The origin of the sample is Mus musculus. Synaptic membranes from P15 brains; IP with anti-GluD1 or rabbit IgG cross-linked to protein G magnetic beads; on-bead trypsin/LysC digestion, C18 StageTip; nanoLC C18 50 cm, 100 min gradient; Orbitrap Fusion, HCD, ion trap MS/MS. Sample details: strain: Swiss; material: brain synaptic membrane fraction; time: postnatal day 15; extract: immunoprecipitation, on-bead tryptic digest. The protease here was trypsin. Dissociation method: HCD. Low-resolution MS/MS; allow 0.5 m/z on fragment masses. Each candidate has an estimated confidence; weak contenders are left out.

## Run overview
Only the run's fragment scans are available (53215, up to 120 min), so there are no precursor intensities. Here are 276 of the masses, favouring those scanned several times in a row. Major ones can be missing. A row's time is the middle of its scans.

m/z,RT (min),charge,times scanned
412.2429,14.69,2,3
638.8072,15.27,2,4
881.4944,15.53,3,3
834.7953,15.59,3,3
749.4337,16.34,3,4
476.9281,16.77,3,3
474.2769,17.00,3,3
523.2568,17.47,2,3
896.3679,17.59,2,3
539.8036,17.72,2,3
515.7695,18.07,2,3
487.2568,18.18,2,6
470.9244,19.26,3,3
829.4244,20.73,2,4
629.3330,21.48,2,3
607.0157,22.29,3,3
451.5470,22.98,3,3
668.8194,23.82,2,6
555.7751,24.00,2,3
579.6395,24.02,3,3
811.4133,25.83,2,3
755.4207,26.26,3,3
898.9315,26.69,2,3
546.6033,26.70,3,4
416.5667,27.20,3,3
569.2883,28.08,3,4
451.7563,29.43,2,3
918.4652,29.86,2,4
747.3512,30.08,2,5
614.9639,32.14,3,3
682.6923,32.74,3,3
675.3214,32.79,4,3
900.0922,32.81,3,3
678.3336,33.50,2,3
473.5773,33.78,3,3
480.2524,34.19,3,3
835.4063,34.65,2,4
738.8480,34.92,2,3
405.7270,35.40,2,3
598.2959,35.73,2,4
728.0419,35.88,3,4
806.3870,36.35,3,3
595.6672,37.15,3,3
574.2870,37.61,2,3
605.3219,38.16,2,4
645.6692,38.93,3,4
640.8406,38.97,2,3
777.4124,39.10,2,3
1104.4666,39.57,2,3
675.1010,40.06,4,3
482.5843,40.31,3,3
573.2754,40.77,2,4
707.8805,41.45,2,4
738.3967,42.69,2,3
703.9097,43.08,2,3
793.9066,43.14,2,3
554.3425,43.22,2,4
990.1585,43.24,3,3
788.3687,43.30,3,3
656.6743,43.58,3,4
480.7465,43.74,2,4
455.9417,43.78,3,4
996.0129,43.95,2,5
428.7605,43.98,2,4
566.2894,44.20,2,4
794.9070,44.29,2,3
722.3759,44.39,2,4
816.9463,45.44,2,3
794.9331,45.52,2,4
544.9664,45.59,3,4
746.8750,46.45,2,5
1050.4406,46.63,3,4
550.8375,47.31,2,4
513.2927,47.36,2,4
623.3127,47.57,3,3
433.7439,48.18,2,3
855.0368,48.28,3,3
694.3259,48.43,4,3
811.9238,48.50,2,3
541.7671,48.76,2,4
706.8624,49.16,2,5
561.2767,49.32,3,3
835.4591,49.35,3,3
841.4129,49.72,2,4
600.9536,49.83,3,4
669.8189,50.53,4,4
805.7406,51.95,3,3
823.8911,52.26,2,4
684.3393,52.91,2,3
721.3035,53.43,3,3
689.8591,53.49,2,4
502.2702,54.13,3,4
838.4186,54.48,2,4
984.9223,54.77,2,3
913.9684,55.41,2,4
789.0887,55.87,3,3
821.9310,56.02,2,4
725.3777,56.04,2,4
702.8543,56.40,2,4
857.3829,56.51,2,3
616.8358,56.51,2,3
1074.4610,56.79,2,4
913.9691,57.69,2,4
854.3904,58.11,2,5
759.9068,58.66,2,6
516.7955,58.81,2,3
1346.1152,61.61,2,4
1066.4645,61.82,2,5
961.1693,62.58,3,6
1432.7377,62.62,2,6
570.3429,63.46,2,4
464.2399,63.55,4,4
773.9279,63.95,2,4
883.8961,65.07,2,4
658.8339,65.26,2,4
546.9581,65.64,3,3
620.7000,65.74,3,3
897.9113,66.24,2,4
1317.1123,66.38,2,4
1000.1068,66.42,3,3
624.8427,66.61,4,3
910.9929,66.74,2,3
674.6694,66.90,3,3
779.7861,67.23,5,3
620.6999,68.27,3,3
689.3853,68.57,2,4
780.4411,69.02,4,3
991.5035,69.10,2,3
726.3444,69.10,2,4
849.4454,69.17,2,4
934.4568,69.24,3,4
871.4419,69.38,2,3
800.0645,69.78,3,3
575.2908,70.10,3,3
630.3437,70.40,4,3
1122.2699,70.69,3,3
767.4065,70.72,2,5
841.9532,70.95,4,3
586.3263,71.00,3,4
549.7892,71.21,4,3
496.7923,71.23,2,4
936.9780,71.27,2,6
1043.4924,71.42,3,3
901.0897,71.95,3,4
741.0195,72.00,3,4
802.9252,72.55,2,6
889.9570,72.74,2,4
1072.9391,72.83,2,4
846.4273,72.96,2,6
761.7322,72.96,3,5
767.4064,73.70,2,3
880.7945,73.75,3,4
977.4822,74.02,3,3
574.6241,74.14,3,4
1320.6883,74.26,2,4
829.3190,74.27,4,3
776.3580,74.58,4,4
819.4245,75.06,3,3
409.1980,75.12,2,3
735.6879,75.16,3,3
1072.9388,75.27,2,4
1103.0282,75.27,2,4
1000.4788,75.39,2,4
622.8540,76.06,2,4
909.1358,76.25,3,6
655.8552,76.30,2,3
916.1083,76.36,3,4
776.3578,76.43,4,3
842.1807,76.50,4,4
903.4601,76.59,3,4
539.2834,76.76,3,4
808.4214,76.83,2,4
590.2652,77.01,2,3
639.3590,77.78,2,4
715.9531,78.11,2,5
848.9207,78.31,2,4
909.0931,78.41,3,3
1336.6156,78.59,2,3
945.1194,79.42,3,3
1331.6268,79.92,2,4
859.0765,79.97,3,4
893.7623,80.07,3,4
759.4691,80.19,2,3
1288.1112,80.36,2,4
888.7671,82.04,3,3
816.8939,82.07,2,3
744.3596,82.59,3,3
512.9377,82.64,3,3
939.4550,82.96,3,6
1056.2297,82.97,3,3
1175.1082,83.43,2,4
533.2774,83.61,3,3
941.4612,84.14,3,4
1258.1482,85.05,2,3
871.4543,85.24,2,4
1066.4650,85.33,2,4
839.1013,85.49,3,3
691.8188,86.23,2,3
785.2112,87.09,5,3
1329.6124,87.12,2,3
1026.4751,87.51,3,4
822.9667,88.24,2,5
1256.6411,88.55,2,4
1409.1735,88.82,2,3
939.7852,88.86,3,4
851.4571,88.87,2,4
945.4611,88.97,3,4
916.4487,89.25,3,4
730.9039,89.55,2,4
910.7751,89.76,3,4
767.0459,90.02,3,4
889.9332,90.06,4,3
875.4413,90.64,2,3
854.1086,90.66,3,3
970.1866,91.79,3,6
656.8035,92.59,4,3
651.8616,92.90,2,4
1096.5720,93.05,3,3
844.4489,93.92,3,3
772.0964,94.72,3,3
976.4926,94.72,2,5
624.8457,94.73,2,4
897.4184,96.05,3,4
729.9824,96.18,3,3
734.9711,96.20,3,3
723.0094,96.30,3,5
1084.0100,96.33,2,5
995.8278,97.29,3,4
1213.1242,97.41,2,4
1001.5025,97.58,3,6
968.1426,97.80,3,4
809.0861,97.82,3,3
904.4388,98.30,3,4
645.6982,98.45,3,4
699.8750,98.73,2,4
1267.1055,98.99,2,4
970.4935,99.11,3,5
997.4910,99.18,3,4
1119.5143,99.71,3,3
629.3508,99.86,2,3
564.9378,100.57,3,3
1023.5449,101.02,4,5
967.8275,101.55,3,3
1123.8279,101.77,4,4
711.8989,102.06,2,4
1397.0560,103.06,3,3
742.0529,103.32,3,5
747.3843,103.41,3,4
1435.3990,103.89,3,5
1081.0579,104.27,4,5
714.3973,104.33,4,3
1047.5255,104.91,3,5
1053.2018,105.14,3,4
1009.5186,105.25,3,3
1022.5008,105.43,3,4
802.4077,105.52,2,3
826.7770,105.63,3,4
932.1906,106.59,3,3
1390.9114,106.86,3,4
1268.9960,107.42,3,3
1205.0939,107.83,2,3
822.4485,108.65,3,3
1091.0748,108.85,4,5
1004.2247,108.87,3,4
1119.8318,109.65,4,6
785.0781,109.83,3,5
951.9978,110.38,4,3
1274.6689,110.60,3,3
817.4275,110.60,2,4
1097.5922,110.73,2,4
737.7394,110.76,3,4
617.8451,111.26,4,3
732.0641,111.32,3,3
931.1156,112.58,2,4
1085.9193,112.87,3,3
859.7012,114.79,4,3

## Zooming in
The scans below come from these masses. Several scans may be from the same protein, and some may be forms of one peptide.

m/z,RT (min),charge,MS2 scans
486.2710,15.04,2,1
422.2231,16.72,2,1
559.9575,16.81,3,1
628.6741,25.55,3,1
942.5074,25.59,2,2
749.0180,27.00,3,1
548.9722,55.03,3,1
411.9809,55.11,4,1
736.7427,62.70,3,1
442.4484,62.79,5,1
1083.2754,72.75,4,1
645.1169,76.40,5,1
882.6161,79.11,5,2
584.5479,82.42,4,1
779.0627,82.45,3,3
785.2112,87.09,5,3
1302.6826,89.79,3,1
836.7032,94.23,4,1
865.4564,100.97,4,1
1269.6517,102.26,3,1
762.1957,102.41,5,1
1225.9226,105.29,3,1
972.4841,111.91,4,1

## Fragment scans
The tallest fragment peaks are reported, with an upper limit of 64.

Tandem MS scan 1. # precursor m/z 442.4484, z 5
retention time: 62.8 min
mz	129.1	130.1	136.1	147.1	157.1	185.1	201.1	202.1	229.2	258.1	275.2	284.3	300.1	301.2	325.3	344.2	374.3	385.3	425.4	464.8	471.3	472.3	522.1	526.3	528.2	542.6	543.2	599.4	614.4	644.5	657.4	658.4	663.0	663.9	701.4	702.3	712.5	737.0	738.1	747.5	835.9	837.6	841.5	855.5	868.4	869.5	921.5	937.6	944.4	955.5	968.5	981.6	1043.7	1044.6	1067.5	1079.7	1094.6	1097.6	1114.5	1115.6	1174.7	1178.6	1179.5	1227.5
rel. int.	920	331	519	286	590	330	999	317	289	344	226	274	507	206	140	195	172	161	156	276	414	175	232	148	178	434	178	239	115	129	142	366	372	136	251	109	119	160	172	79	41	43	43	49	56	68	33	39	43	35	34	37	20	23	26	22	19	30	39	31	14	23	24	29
Candidate sequences:
* ALDIDLDKPLADSEKLPVQK [99%]
Identified fragments:
147.1: y1
275.2: y2
374.3: y3
471.3: y4
712.5: y6
841.5: y7
464.8: y8++
1043.7: y9
1114.5: y10
614.4: y11++
663.0: y12++
599.4: y16+++
955.5: y17++
185.1: b2
300.1: b3
528.2: b5
981.6: b9
1094.6: b10
542.6: b15+++
869.5: b16++
129.1: y1-H2O
258.1: y2-NH3
1097.6: y10-NH3
157.1: a2
385.3: a4
472.3: y4 M+1
1115.6: y10 M+1

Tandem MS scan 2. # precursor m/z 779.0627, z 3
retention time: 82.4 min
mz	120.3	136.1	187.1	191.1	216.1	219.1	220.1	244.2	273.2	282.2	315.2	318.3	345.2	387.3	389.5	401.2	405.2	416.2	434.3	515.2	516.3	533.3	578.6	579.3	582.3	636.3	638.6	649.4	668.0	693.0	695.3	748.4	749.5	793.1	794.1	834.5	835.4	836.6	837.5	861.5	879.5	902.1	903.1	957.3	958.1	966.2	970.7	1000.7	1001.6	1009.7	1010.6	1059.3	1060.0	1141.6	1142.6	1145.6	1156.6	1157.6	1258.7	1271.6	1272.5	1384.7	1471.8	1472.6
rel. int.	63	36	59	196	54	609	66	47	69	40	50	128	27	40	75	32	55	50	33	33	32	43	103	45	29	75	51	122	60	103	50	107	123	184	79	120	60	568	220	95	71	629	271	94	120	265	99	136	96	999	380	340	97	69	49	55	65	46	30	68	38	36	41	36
Candidate sequences:
* FAVSQMSSLLDSAHLVASSTQR [99%]
Identified fragments:
649.4: y6
748.4: y7
861.5: y8
1156.6: y11
1271.6: y12
1384.7: y13
693.0: y13++
749.5: y14++
793.1: y15++
836.6: y16++
902.1: y17++
966.2: y18++
1009.7: y19++
1059.3: y20++
219.1: b2
318.3: b3
405.2: b4
533.3: b5
879.5: b17++
1000.7: y19-H2O++
515.2: b5-H2O
191.1: a2
578.6: y11++ or y5
1157.6: y11 M+1
1272.5: y12 M+1

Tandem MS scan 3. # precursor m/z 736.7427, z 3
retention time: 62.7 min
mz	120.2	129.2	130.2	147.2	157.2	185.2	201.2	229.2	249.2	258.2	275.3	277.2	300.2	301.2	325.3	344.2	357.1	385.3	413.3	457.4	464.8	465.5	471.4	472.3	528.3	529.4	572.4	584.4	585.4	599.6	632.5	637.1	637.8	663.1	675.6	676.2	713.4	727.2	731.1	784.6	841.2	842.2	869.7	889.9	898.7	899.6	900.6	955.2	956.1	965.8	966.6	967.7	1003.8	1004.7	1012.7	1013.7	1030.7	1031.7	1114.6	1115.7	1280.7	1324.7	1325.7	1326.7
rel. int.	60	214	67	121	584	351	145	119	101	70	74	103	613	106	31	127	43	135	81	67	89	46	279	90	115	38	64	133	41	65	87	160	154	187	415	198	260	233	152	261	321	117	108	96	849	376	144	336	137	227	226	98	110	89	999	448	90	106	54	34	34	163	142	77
The same neutral mass as scan 1, in a different charge state and at about the same time. The peaks in common include that scan's y1, y2, y4, y8++, y10, y12++, y16+++ and y17++.
Candidate sequences:
* ALDIDLDKPLADSEKLPVQK [99%]
Identified fragments:
147.2: y1
275.3: y2
471.4: y4
584.4: y5
464.8: y8++
1114.6: y10
1324.7: y12
663.1: y12++
727.2: y13++
784.6: y14++
841.2: y15++
898.7: y16++
599.6: y16+++
955.2: y17++
637.1: y17+++
1012.7: y18++
713.4: y19+++
185.2: b2
300.2: b3
413.3: b4
528.3: b5
1280.7: b12
869.7: b16++
1031.7: b19++
258.2: y2-NH3
1003.8: y18-H2O++
157.2: a2
385.3: a4
675.6: y18+++ or b13-H2O++
731.1: prec-H2O+++
472.3: y4 M+1
529.4: b5 M+1
585.4: y5 M+1
1115.7: y10 M+1
1325.7: y12 M+1

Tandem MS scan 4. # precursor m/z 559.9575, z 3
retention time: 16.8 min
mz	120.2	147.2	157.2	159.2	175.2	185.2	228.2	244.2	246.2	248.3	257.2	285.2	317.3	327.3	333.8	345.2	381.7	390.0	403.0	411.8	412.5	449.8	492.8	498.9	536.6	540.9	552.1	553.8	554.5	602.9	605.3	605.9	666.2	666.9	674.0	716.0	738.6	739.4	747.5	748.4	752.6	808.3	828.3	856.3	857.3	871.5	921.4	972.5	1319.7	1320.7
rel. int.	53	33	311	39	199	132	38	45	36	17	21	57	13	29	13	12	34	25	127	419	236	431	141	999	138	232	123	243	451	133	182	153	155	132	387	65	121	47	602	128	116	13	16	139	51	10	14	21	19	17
Candidate sequences:
* AIFHEEEPRHTRR [99%]
Identified fragments:
175.2: y1
285.2: y4++
411.8: y6++
540.9: y8++
605.3: y9++
674.0: y10++
449.8: y10+++
747.5: y11++
498.9: y11+++
536.6: y12+++
185.2: b2
856.3: b7
752.6: b12++
403.0: y6-H2O++
738.6: y11-H2O++
492.8: y11-H2O+++
666.2: b11-NH3++
157.2: a2 or y1-H2O
120.2: Imm-F
857.3: b7 M+1

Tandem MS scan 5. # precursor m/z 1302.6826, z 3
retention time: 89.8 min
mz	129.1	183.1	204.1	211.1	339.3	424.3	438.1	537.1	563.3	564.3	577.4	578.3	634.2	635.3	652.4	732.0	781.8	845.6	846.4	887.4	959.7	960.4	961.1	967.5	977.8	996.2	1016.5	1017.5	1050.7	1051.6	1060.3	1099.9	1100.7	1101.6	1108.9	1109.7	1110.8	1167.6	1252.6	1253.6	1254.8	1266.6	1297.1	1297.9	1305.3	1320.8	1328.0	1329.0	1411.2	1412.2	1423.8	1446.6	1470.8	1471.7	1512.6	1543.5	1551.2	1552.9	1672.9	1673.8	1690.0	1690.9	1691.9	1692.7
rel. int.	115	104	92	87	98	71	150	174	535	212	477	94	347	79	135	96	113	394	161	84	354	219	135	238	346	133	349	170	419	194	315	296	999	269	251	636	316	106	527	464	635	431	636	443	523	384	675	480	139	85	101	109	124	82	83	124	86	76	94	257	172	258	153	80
Candidate sequences:
* RYQDAPGVEHIPVVQIDLSVPLKVPGMPMSDQYVK [90%]
Identified fragments:
652.4: y5
967.5: y8
1252.6: y11
1320.8: y24++
563.3: b4
887.4: b8
1016.5: b9
577.4: b10++
1266.6: b11
732.0: b13++
959.7: b17++
1328.0: b24++
1470.8: b27++
129.1: a1 or y1-H2O
634.2: b5 or b11++
845.6: b15++ or y15++
1108.9: y20++ or b20++
1690.0: y15 or b15
564.3: b4 M+1
1017.5: b9 M+1
1253.6: y11 M+1

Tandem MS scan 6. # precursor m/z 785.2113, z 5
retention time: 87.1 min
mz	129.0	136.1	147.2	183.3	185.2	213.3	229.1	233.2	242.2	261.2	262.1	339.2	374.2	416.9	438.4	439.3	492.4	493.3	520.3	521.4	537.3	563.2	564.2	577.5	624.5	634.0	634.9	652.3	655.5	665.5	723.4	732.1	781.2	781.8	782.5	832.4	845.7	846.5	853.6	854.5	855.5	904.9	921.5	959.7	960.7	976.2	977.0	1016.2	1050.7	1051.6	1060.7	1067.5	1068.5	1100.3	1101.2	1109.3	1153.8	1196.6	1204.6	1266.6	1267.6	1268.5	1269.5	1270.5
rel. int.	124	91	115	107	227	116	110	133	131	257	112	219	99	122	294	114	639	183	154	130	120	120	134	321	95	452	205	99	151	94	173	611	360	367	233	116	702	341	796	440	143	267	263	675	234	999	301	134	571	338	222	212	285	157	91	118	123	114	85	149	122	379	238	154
Against scan 5, this peptide measures about 15.99 Da heavier. The peaks in common include that scan's b4, b10++, b11, b13++, b17++ and y5. Shifted by that mass: scan 5's y11 to 1268.5.
Candidate sequences:
* RYQDAPGVEHIPVVQIDLSVPLKVPGMPM[Oxidation]SDQYVK [70%]
* RYQDAPGVEHIPVVQIDLSVPLKVPGM[Oxidation]PMSDQYVK [15%]
The fragments leave the site open.
Identified fragments, assuming the first:
147.2: y1
537.3: y4
652.3: y5
492.4: y8++
1268.5: y11
853.6: y15++
1060.7: y19++
563.2: b4
577.5: b10++
1266.6: b11
634.0: b11++
732.1: b13++
845.7: b15++
959.7: b17++
1016.2: b18++
1109.3: b20++
229.1: y2-NH3
520.3: y4-NH3
1050.7: b19-H2O++
1100.3: b20-H2O++
129.0: a1 or y1-H2O
136.1: Imm-Y
1267.6: b11 M+1
1269.5: y11 M+1

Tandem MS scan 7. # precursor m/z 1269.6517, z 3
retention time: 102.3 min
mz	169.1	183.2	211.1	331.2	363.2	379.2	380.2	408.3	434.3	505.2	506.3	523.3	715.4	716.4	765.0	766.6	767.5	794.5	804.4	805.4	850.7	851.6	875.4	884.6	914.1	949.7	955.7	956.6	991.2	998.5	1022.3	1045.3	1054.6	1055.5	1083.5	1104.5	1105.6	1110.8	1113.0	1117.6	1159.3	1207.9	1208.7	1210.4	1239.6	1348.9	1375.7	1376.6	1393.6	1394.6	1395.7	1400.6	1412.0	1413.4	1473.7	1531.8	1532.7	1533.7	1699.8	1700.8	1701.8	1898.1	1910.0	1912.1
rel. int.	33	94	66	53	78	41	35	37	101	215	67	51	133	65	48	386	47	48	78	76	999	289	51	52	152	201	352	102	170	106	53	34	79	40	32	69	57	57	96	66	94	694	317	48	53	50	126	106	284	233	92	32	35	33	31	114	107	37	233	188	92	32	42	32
Candidate sequences:
* KGEDLDFWLSTTPPPAAAPIPAPSTEELAASTITSPK [90%]
Identified fragments:
331.2: y3
804.4: y8
875.4: y9
1117.6: y11
1531.8: y15
766.6: y15++
1699.8: y17
850.7: y17++
1910.0: y19
955.7: y19++
1110.8: y23++
1159.3: y24++
1207.9: y25++
1104.5: b9
1393.6: b12
794.5: b14++
914.1: b17++
1898.1: b18
949.7: b18++
998.5: b19++
1054.6: b20++
715.4: y7-H2O
169.1: b2-NH3
1375.7: b12-H2O
1473.7: b13-NH3
991.2: y20++ or b8
1105.6: b9 M+1
1394.6: b12 M+1
1532.7: y15 M+1
1700.8: y17 M+1

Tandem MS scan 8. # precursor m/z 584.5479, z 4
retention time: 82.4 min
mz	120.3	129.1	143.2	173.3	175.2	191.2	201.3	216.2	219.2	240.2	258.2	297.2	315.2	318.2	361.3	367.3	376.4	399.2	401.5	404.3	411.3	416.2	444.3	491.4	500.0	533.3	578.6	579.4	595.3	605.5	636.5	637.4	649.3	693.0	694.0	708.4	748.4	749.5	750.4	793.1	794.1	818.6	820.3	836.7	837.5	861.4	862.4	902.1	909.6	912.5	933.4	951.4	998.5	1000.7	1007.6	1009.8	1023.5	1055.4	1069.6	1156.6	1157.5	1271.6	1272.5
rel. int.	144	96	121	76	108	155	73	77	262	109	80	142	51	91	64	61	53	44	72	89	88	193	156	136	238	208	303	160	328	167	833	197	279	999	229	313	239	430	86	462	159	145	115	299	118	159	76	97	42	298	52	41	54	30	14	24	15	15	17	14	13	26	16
Same neutral mass as scan 2, at another charge and at about the same time. The peaks in common include that scan's y11, y12, y13++, y14++, y15++, y16++, y17++ and y19++.
Candidate sequences:
* FAVSQMSSLLDSAHLVASSTQR [99%]
Identified fragments:
175.2: y1
404.3: y3
491.4: y4
649.3: y6
748.4: y7
861.4: y8
998.5: y9
1069.6: y10
1156.6: y11
578.6: y11++
1271.6: y12
636.5: y12++
693.0: y13++
749.5: y14++
793.1: y15++
836.7: y16++
902.1: y17++
1009.8: y19++
219.2: b2
318.2: b3
533.3: b5
951.4: b9
1000.7: y19-H2O++
820.3: b8-H2O
933.4: b9-H2O
191.2: a2
500.0: y9++ or y14+++
862.4: y8 M+1
1272.5: y12 M+1

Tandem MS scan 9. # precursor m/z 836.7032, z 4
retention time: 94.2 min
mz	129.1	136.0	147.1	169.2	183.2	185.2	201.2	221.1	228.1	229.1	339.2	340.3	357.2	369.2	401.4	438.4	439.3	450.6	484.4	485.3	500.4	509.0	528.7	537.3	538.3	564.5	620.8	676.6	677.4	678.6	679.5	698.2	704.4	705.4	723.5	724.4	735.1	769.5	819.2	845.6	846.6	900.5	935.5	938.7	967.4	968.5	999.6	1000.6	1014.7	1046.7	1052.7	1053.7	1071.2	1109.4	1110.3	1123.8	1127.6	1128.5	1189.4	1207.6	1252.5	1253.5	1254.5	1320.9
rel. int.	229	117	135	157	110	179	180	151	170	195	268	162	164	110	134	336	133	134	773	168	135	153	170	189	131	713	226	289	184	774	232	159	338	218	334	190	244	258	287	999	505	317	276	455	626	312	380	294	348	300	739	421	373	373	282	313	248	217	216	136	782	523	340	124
Against scan 5, this peptide measures about 562.24 Da lighter. Recurring here: that scan's y8, y11 and y24++. Moved by the same mass, divided by the ion's charge: scan 5's b11 to 704.4 (b7 here), b17++ to 678.6 (b13++ here), b24++ to 1046.7 (b20++ here), b27++ to 1189.4 (b23++ here).
Candidate sequences:
* APGVEHIPVVQIDLSVPLKVPGMPMSDQYVK [99%]
Identified fragments:
147.1: y1
537.3: y4
967.4: y8
484.4: y8++
1252.5: y11
676.6: y12++
845.6: y15++
938.7: y17++
1052.7: y19++
1109.4: y20++
1320.9: y24++
169.2: b2
704.4: b7
401.4: b8++
900.5: b9
999.6: b10
500.4: b10++
1127.6: b11
564.5: b11++
620.8: b12++
678.6: b13++
735.1: b14++
1046.7: b20++
698.2: b20+++
1123.8: b22++
1189.4: b23++
129.1: y1-H2O
228.1: y2-H2O
229.1: y2-NH3
769.5: b15-H2O++
136.0: Imm-Y
968.5: y8 M+1
1000.6: b10 M+1
1128.5: b11 M+1
1253.5: y11 M+1

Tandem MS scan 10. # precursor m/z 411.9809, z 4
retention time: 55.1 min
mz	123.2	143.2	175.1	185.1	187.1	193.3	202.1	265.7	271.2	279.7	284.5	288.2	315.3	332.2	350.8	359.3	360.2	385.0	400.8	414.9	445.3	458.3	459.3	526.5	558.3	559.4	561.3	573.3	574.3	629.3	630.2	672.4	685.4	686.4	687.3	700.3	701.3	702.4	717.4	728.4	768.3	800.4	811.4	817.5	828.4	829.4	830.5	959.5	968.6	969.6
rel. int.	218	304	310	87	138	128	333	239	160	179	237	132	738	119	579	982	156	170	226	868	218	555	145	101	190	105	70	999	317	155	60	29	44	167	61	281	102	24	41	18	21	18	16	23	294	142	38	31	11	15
Candidate sequences:
* HGHLIAAQMLDVAIR [99%]
Identified fragments:
175.1: y1
288.2: y2
359.3: y3
458.3: y4
573.3: y5
686.4: y6
817.5: y7
332.2: b3
445.3: b4
558.3: b5
279.7: b5++
629.3: b6
315.3: b6++
700.3: b7
350.8: b7++
828.4: b8
414.9: b8++
959.5: b9
271.2: y2-NH3
811.4: b8-NH3
672.4: a7
360.2: y3 M+1
459.3: y4 M+1
574.3: y5 M+1
630.2: b6 M+1
687.3: y6 M+1
701.3: b7 M+1
829.4: b8 M+1

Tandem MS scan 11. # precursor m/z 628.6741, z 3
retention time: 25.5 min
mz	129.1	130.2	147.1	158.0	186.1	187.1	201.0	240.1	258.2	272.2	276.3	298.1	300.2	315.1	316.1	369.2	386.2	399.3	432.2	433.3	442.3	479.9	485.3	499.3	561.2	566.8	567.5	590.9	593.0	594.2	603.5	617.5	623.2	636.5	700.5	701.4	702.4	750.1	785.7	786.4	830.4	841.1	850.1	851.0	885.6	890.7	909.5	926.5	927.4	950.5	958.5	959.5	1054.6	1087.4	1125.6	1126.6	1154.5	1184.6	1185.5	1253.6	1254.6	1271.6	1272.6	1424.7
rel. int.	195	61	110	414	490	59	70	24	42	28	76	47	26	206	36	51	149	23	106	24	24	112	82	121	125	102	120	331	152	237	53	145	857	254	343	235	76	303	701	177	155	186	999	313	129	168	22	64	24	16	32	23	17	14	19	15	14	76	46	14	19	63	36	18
Candidate sequences:
* NAEAVKSPEKEGVLGVEK [99%]
Identified fragments:
147.1: y1
276.3: y2
432.2: y4
701.4: y7
830.4: y8
958.5: y9
479.9: y9++
1184.6: y11
593.0: y11++
1271.6: y12
636.5: y12++
700.5: y13++
750.1: y14++
785.7: y15++
850.1: y16++
885.6: y17++
590.9: y17+++
186.1: b2
315.1: b3
386.2: b4
485.3: b5
399.3: b8++
926.5: b9
1054.6: b10
129.1: y1-H2O
258.2: y2-H2O
841.1: y16-H2O++
298.1: b3-NH3
369.2: b4-NH3
909.5: b9-NH3
158.0: a2
433.3: y4 M+1
702.4: y7 M+1
927.4: b9 M+1
959.5: y9 M+1
1185.5: y11 M+1
1272.6: y12 M+1

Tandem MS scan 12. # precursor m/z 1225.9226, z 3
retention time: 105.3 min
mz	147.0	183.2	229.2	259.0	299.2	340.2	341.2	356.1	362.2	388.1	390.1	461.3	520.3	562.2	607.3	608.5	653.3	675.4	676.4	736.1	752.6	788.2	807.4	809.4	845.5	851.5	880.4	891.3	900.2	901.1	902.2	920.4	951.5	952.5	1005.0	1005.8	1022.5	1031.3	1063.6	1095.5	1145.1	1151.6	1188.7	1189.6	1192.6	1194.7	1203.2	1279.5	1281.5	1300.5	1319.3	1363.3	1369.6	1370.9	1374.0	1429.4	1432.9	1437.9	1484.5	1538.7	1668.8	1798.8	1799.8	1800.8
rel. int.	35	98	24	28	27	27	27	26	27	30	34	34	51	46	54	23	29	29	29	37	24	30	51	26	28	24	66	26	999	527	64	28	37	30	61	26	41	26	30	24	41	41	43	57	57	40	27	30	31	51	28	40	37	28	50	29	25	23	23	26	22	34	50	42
Candidate sequences:
* QVAPLENGAAAEEEEEPIPPMSSYCLLAESPYIK [99%]
Identified fragments:
147.0: y1
520.3: y4
607.3: y5
807.4: y7
920.4: y8
851.5: y15++
1798.8: y16
900.2: y16++
1005.0: y18++
1363.3: y24++
299.2: b3
809.4: b8
880.4: b9
951.5: b10
1022.5: b11
1151.6: b12
1538.7: b15
608.5: y5 M+1

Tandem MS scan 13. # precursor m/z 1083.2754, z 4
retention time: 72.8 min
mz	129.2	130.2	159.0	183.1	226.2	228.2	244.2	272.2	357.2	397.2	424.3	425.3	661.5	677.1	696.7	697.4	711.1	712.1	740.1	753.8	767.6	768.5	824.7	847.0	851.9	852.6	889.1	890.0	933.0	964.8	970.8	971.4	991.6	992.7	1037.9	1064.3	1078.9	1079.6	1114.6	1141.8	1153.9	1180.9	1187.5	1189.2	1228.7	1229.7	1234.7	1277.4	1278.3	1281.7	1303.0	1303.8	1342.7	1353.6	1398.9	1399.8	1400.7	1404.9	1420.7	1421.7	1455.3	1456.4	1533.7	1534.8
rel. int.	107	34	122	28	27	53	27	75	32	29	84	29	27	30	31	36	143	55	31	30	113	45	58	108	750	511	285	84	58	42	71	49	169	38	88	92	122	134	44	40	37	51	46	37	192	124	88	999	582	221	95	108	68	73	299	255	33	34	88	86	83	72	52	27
Candidate sequences:
* KVPVPEGLDLDAWINEPPSDSESEDEKPKAIFHEEEPR with an M+1 precursor [55%]
Identified fragments:
272.2: y2
677.1: y11++
1228.7: y21++
1277.4: y22++
851.9: y22+++
1398.9: y24++
933.0: y24+++
1455.3: y25++
228.2: b2
424.3: b4
1234.7: b12
1420.7: b13
711.1: b13++
1533.7: b14
767.6: b14++
824.7: b15++
889.1: b16++
1303.0: b24++ or y34+++
159.0: Imm-W
425.3: b4 M+1
1421.7: b13 M+1
1534.8: b14 M+1

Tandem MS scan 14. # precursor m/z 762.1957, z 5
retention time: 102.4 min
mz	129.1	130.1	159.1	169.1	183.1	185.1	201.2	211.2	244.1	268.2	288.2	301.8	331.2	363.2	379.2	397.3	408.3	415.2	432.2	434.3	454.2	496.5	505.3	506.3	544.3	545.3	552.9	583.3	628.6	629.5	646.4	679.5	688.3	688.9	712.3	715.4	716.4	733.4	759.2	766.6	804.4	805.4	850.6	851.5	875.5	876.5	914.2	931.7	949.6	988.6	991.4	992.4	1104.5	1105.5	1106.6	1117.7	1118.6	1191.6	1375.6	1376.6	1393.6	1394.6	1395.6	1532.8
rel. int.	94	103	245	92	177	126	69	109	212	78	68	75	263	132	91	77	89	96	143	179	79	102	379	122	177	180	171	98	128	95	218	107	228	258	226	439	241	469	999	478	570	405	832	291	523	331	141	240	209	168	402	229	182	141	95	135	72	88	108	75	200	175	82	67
Same neutral mass as scan 7, in a different charge state and at about the same time. Shared peaks include scan 7's b17++, b18++, y3, y8, y9, y11, y15++ and y17++.
Candidate sequences:
* KGEDLDFWLSTTPPPAAAPIPAPSTEELAASTITSPK [99%]
Identified fragments:
244.1: y2
331.2: y3
432.2: y4
545.3: y5
646.4: y6
733.4: y7
804.4: y8
875.5: y9
988.6: y10
1117.7: y11
766.6: y15++
850.6: y17++
991.4: b8
496.5: b8++
1104.5: b9
552.9: b9++
1191.6: b10
1393.6: b12
914.2: b17++
949.6: b18++
129.1: y1-H2O
130.1: y1-NH3
415.2: y4-NH3
715.4: y7-H2O
169.1: b2-NH3
1375.6: b12-H2O
159.1: Imm-W
716.4: y7-H2O M+1
876.5: y9 M+1
992.4: b8 M+1
1105.5: b9 M+1
1118.6: y11 M+1
1394.6: b12 M+1

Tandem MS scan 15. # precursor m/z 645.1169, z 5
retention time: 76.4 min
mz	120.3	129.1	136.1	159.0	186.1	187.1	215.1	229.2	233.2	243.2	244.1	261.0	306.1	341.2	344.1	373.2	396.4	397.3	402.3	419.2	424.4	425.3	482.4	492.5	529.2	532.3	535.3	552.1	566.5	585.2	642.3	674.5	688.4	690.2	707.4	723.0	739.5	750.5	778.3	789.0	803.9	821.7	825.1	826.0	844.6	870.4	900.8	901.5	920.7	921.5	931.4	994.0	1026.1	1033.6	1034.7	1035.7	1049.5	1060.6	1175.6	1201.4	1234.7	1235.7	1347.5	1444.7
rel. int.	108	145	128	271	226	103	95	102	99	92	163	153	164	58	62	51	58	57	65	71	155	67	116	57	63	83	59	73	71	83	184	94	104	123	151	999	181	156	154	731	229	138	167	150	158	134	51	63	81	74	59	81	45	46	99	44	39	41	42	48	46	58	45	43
Candidate sequences:
* KVPVPEGLDLDAWINEPPSDSESEDEKPK with an M+1 precursor [90%]
Identified fragments:
244.1: y2
373.2: y6++
1347.5: y12
674.5: y12++
1444.7: y13
723.0: y13++
844.6: y15++
994.0: y17++
1201.4: y21++
424.4: b4
261.0: b5++
707.4: b7
1234.7: b12
129.1: y1-H2O
778.3: y14-H2O++
690.2: b7-NH3
159.0: Imm-W

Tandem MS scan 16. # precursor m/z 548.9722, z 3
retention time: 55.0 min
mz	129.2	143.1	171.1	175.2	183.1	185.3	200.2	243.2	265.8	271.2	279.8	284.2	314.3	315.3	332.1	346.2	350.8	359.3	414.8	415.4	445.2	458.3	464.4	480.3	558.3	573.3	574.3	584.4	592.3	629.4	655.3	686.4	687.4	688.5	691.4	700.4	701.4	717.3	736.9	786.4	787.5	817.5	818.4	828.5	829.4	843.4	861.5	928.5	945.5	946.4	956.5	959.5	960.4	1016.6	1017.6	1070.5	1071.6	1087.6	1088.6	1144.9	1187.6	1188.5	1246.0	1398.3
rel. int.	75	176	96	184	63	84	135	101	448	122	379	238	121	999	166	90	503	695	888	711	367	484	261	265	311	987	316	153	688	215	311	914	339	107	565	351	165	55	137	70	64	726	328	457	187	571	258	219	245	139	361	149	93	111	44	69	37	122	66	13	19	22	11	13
Same neutral mass as scan 10, at another charge and at about the same time. Shared peaks include that scan's b8++, b9, y1, y3, y4, y5, y6 and y7.
Candidate sequences:
* HGHLIAAQMLDVAIR [99%]
Identified fragments:
175.2: y1
359.3: y3
458.3: y4
573.3: y5
686.4: y6
817.5: y7
945.5: y8
1016.6: y9
1087.6: y10
332.1: b3
445.2: b4
558.3: b5
279.8: b5++
629.4: b6
315.3: b6++
700.4: b7
350.8: b7++
828.5: b8
414.8: b8++
959.5: b9
480.3: b9++
1187.6: b11
928.5: y8-NH3
464.4: y8-H2O++
1070.5: y10-NH3
574.3: y5 M+1
687.4: y6 M+1
701.4: b7 M+1
818.4: y7 M+1
829.4: b8 M+1
946.4: y8 M+1
960.4: b9 M+1
1017.6: y9 M+1
1071.6: y10-NH3 M+1
1088.6: y10 M+1

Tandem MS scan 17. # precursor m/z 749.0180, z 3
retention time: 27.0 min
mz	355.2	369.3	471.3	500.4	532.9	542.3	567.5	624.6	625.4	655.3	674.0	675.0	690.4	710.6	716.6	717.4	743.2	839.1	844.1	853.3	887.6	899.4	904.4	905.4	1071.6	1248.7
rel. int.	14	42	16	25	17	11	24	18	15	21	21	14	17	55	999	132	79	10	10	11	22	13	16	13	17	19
Candidate sequences:
* RRHSSLPTES[Phospho]DEDIAPAQR [60%]
* RRHSS[Phospho]LPTESDEDIAPAQR [10%]
* RRHSSLPT[Phospho]ESDEDIAPAQR [10%]
* RRHS[Phospho]SLPTESDEDIAPAQR [10%]
The fragments leave the site open.
Identified fragments, assuming the first:
471.3: y4
655.3: y6
899.4: y8
369.3: b6++
674.0: b11++
567.5: b10-H3PO4++
1248.7: b11-H3PO4
887.6: b16-H3PO4++
716.6: prec-H3PO4+++
743.2: prec-H2O+++

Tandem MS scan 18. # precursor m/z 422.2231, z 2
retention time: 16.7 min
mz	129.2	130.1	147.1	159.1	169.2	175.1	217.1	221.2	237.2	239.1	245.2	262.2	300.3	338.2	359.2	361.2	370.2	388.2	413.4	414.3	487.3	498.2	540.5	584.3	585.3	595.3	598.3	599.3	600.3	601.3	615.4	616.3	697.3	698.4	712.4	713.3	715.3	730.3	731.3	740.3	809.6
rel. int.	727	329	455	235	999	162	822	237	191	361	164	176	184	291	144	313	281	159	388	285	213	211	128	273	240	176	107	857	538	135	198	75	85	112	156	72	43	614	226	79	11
Candidate sequences:
* LMTHVDK [99%]
Identified fragments:
147.1: y1
262.2: y2
361.2: y3
498.2: y4
599.3: y5
300.3: y5++
730.3: y6
245.2: b2
697.3: b6
129.2: y1-H2O
712.4: y6-H2O
217.1: a2
413.4: prec-H2O++
731.3: y6 M+1

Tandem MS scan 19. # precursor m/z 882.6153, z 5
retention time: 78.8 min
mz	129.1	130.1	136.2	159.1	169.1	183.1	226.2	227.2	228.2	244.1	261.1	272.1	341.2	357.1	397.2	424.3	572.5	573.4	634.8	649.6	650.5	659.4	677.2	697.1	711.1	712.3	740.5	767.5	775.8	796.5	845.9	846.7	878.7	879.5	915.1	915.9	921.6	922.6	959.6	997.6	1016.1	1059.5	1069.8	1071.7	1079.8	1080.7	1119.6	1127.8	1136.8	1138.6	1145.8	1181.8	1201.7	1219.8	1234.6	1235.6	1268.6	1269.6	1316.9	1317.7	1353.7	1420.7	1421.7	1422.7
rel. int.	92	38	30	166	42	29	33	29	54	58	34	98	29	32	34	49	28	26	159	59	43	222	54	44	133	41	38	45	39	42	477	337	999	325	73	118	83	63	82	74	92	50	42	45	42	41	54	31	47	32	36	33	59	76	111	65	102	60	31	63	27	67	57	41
Candidate sequences:
* KVPVPEGLDLDAWINEPPSDSES[Phospho]EDEKPKAIFHEEEPR [30%]
* KVPVPEGLDLDAWINEPPSDS[Phospho]ESEDEKPKAIFHEEEPR [30%]
* KVPVPEGLDLDAWINEPPS[Phospho]DSESEDEKPKAIFHEEEPR [20%]
The fragments leave the site open.
Identified fragments, assuming the first:
272.1: y2
659.4: y5
796.5: y6
1268.6: y21++
878.7: y22+++
921.6: y23+++
959.6: y24+++
228.2: b2
424.3: b4
261.1: b5++
1234.6: b12
1420.7: b13
711.1: b13++
767.5: b14++
845.9: y22-H3PO4+++ or y21+++
159.1: Imm-W
1235.6: b12 M+1
1421.7: b13 M+1

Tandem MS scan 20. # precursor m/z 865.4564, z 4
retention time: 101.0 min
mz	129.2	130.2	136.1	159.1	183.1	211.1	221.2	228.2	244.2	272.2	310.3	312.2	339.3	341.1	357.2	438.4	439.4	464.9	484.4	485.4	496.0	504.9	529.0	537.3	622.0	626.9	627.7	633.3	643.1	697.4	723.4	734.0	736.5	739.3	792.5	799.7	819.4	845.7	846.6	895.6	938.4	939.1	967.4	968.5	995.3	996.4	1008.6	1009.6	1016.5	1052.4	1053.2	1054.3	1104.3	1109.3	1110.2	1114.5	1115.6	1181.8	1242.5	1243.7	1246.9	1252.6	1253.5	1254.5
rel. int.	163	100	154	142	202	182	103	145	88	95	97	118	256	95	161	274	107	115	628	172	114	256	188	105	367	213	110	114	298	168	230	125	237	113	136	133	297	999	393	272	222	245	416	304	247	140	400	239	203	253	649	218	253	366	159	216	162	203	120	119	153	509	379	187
Relative to scan 9, this peptide measures about 115.01 Da heavier. Shared peaks include that scan's y4, y8, y8++, y11, y15++, y17++ and y20++. Shifted by that mass, divided by the ion's charge: that scan's b7 to 819.4 (b8 here), b10 to 1114.5 (b11 here), b11 to 1242.5 (b12 here), b11++ to 622.0 (b12++ here), b14++ to 792.5 (b15++ here).
Candidate sequences:
* DAPGVEHIPVVQIDLSVPLKVPGMPMSDQYVK [90%]
Identified fragments:
537.3: y4
739.3: y6
967.4: y8
484.4: y8++
1252.6: y11
626.9: y11++
845.7: y15++
938.4: y17++
995.3: y18++
1109.3: y20++
341.1: b4
819.4: b8
1114.5: b11
1242.5: b12
622.0: b12++
792.5: b15++
1104.3: b21++
1246.9: b24++
228.2: y2-H2O
159.1: a2
136.1: Imm-Y
968.5: y8 M+1
1115.6: b11 M+1
1243.7: b12 M+1
1253.5: y11 M+1

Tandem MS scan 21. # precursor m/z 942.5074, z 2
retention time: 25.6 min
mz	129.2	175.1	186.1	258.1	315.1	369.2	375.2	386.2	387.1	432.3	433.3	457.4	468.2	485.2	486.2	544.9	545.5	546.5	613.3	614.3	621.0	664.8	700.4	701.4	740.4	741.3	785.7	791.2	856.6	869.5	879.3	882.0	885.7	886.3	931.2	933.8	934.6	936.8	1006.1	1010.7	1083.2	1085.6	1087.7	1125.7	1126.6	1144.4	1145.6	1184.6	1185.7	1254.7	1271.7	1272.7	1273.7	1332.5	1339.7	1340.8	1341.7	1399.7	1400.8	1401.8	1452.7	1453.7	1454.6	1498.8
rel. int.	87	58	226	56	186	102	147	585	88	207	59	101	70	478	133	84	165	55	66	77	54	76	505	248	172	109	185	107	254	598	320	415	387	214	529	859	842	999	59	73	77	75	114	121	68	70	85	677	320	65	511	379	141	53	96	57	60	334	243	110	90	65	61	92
Same neutral mass as scan 11, at another charge and at about the same time. Recurring here: scan 11's b4, b5, y4, y7, y11, y12, y15++ and y17++.
Candidate sequences:
* NAEAVKSPEKEGVLGVEK [99%]
Identified fragments:
375.2: y3
432.3: y4
545.5: y5
701.4: y7
1087.7: y10
1184.6: y11
1271.7: y12
1399.7: y13
1498.8: y14
785.7: y15++
885.7: y17++
186.1: b2
315.1: b3
386.2: b4
485.2: b5
613.3: b6
700.4: b7
621.0: b12++
1339.7: b13
1452.7: b14
869.5: b17++
258.1: y2-H2O
1254.7: y12-NH3
369.2: b4-NH3
468.2: b5-NH3
457.4: a5
933.8: prec-H2O++
387.1: b4 M+1
433.3: y4 M+1
486.2: b5 M+1
546.5: y5 M+1
1185.7: y11 M+1
1272.7: y12 M+1
1340.8: b13 M+1
1400.8: y13 M+1
1453.7: b14 M+1

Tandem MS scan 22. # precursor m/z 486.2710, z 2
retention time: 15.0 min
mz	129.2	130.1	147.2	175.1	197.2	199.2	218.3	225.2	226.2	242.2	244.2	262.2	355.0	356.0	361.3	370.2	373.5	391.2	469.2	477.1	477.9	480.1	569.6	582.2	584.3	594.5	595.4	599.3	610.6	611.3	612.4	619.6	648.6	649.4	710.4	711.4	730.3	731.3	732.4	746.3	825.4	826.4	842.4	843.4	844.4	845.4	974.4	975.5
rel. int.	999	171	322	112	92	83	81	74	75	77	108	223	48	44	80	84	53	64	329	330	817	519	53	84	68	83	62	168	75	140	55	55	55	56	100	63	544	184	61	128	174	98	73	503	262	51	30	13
Relative to scan 18, the neutral mass is about 128.10 Da heavier. Recurring here: that scan's y1, y2, y3, y5 and y6. Shifted by that mass: scan 18's b6 to 825.4 (b7 here).
Candidate sequences:
* KLMTHVDK [99%]
Identified fragments:
147.2: y1
262.2: y2
361.3: y3
599.3: y5
730.3: y6
843.4: y7
242.2: b2
611.3: b5
710.4: b6
825.4: b7
129.2: y1-H2O
244.2: y2-H2O
582.2: y5-NH3
225.2: b2-NH3
477.1: prec-H2O++
612.4: b5 M+1
731.3: y6 M+1
844.4: y7 M+1

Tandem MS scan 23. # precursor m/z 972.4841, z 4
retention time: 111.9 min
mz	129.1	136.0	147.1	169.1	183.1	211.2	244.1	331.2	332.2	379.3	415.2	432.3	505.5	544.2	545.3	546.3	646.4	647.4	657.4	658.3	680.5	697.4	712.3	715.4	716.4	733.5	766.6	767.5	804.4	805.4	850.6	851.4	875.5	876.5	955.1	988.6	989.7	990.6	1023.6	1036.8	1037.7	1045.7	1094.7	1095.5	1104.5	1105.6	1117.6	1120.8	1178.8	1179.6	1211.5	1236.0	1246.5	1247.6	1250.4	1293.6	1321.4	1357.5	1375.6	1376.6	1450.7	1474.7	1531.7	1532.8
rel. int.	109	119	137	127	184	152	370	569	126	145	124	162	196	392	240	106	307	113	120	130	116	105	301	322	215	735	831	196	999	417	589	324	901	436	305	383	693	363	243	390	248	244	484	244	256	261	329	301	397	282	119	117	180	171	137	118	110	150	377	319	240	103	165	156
Candidate sequences: no peptide assigned

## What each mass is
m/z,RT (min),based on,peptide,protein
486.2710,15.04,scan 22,KLMTHVDK,Ap3d1
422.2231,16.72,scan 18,LMTHVDK,Ap3d1
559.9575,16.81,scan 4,AIFHEEEPRHTRR,Ap3d1
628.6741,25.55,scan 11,NAEAVKSPEKEGVLGVEK,Ap3d1
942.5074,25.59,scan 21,NAEAVKSPEKEGVLGVEK,Ap3d1
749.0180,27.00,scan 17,RRHSSLPTES[Phospho]DEDIAPAQR (site uncertain),Ap3d1
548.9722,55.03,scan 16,HGHLIAAQMLDVAIR,Ap3d1
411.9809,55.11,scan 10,HGHLIAAQMLDVAIR,Ap3d1
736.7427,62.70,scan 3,ALDIDLDKPLADSEKLPVQK,Ap3d1
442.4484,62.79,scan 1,ALDIDLDKPLADSEKLPVQK,Ap3d1
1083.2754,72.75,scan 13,KVPVPEGLDLDAWINEPPSDSESEDEKPKAIFHEEEPR with an M+1 precursor (uncertain),"Ap3d1, if the peptide is right"
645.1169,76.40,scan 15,KVPVPEGLDLDAWINEPPSDSESEDEKPK with an M+1 precursor,Ap3d1
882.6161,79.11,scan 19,KVPVPEGLDLDAWINEPPSDSES[Phospho]EDEKPKAIFHEEEPR (site uncertain),Ap3d1
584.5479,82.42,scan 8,FAVSQMSSLLDSAHLVASSTQR,Ap3d1
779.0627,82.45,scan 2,FAVSQMSSLLDSAHLVASSTQR,Ap3d1
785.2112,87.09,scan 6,RYQDAPGVEHIPVVQIDLSVPLKVPGMPM[Oxidation]SDQYVK (site uncertain),Ap3d1
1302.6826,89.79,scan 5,RYQDAPGVEHIPVVQIDLSVPLKVPGMPMSDQYVK,Ap3d1
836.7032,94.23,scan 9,APGVEHIPVVQIDLSVPLKVPGMPMSDQYVK,Ap3d1
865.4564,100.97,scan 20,DAPGVEHIPVVQIDLSVPLKVPGMPMSDQYVK,Ap3d1
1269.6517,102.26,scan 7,KGEDLDFWLSTTPPPAAAPIPAPSTEELAASTITSPK,Ap3d1
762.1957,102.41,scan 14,KGEDLDFWLSTTPPPAAAPIPAPSTEELAASTITSPK,Ap3d1
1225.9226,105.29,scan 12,QVAPLENGAAAEEEEEPIPPMSSYCLLAESPYIK,Ap3d1
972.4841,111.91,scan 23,unknown,-

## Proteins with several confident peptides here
- Scans 1, 2, 3, 4, 5, 6, 7, 8, 9, 10, 11, 12, 14, 15, 16, 17, 18, 19, 20, 21 and 22: 15 peptides of AP-3 complex subunit delta-1 (Ap3d1, O54774). These scans cover residues 379-386, 433-447, 454-475, 614-655, 692-726, 751-769, 797-816, 819-836, 859-895 and 945-978 of its 1199 residues. Scan 13 may belong here too.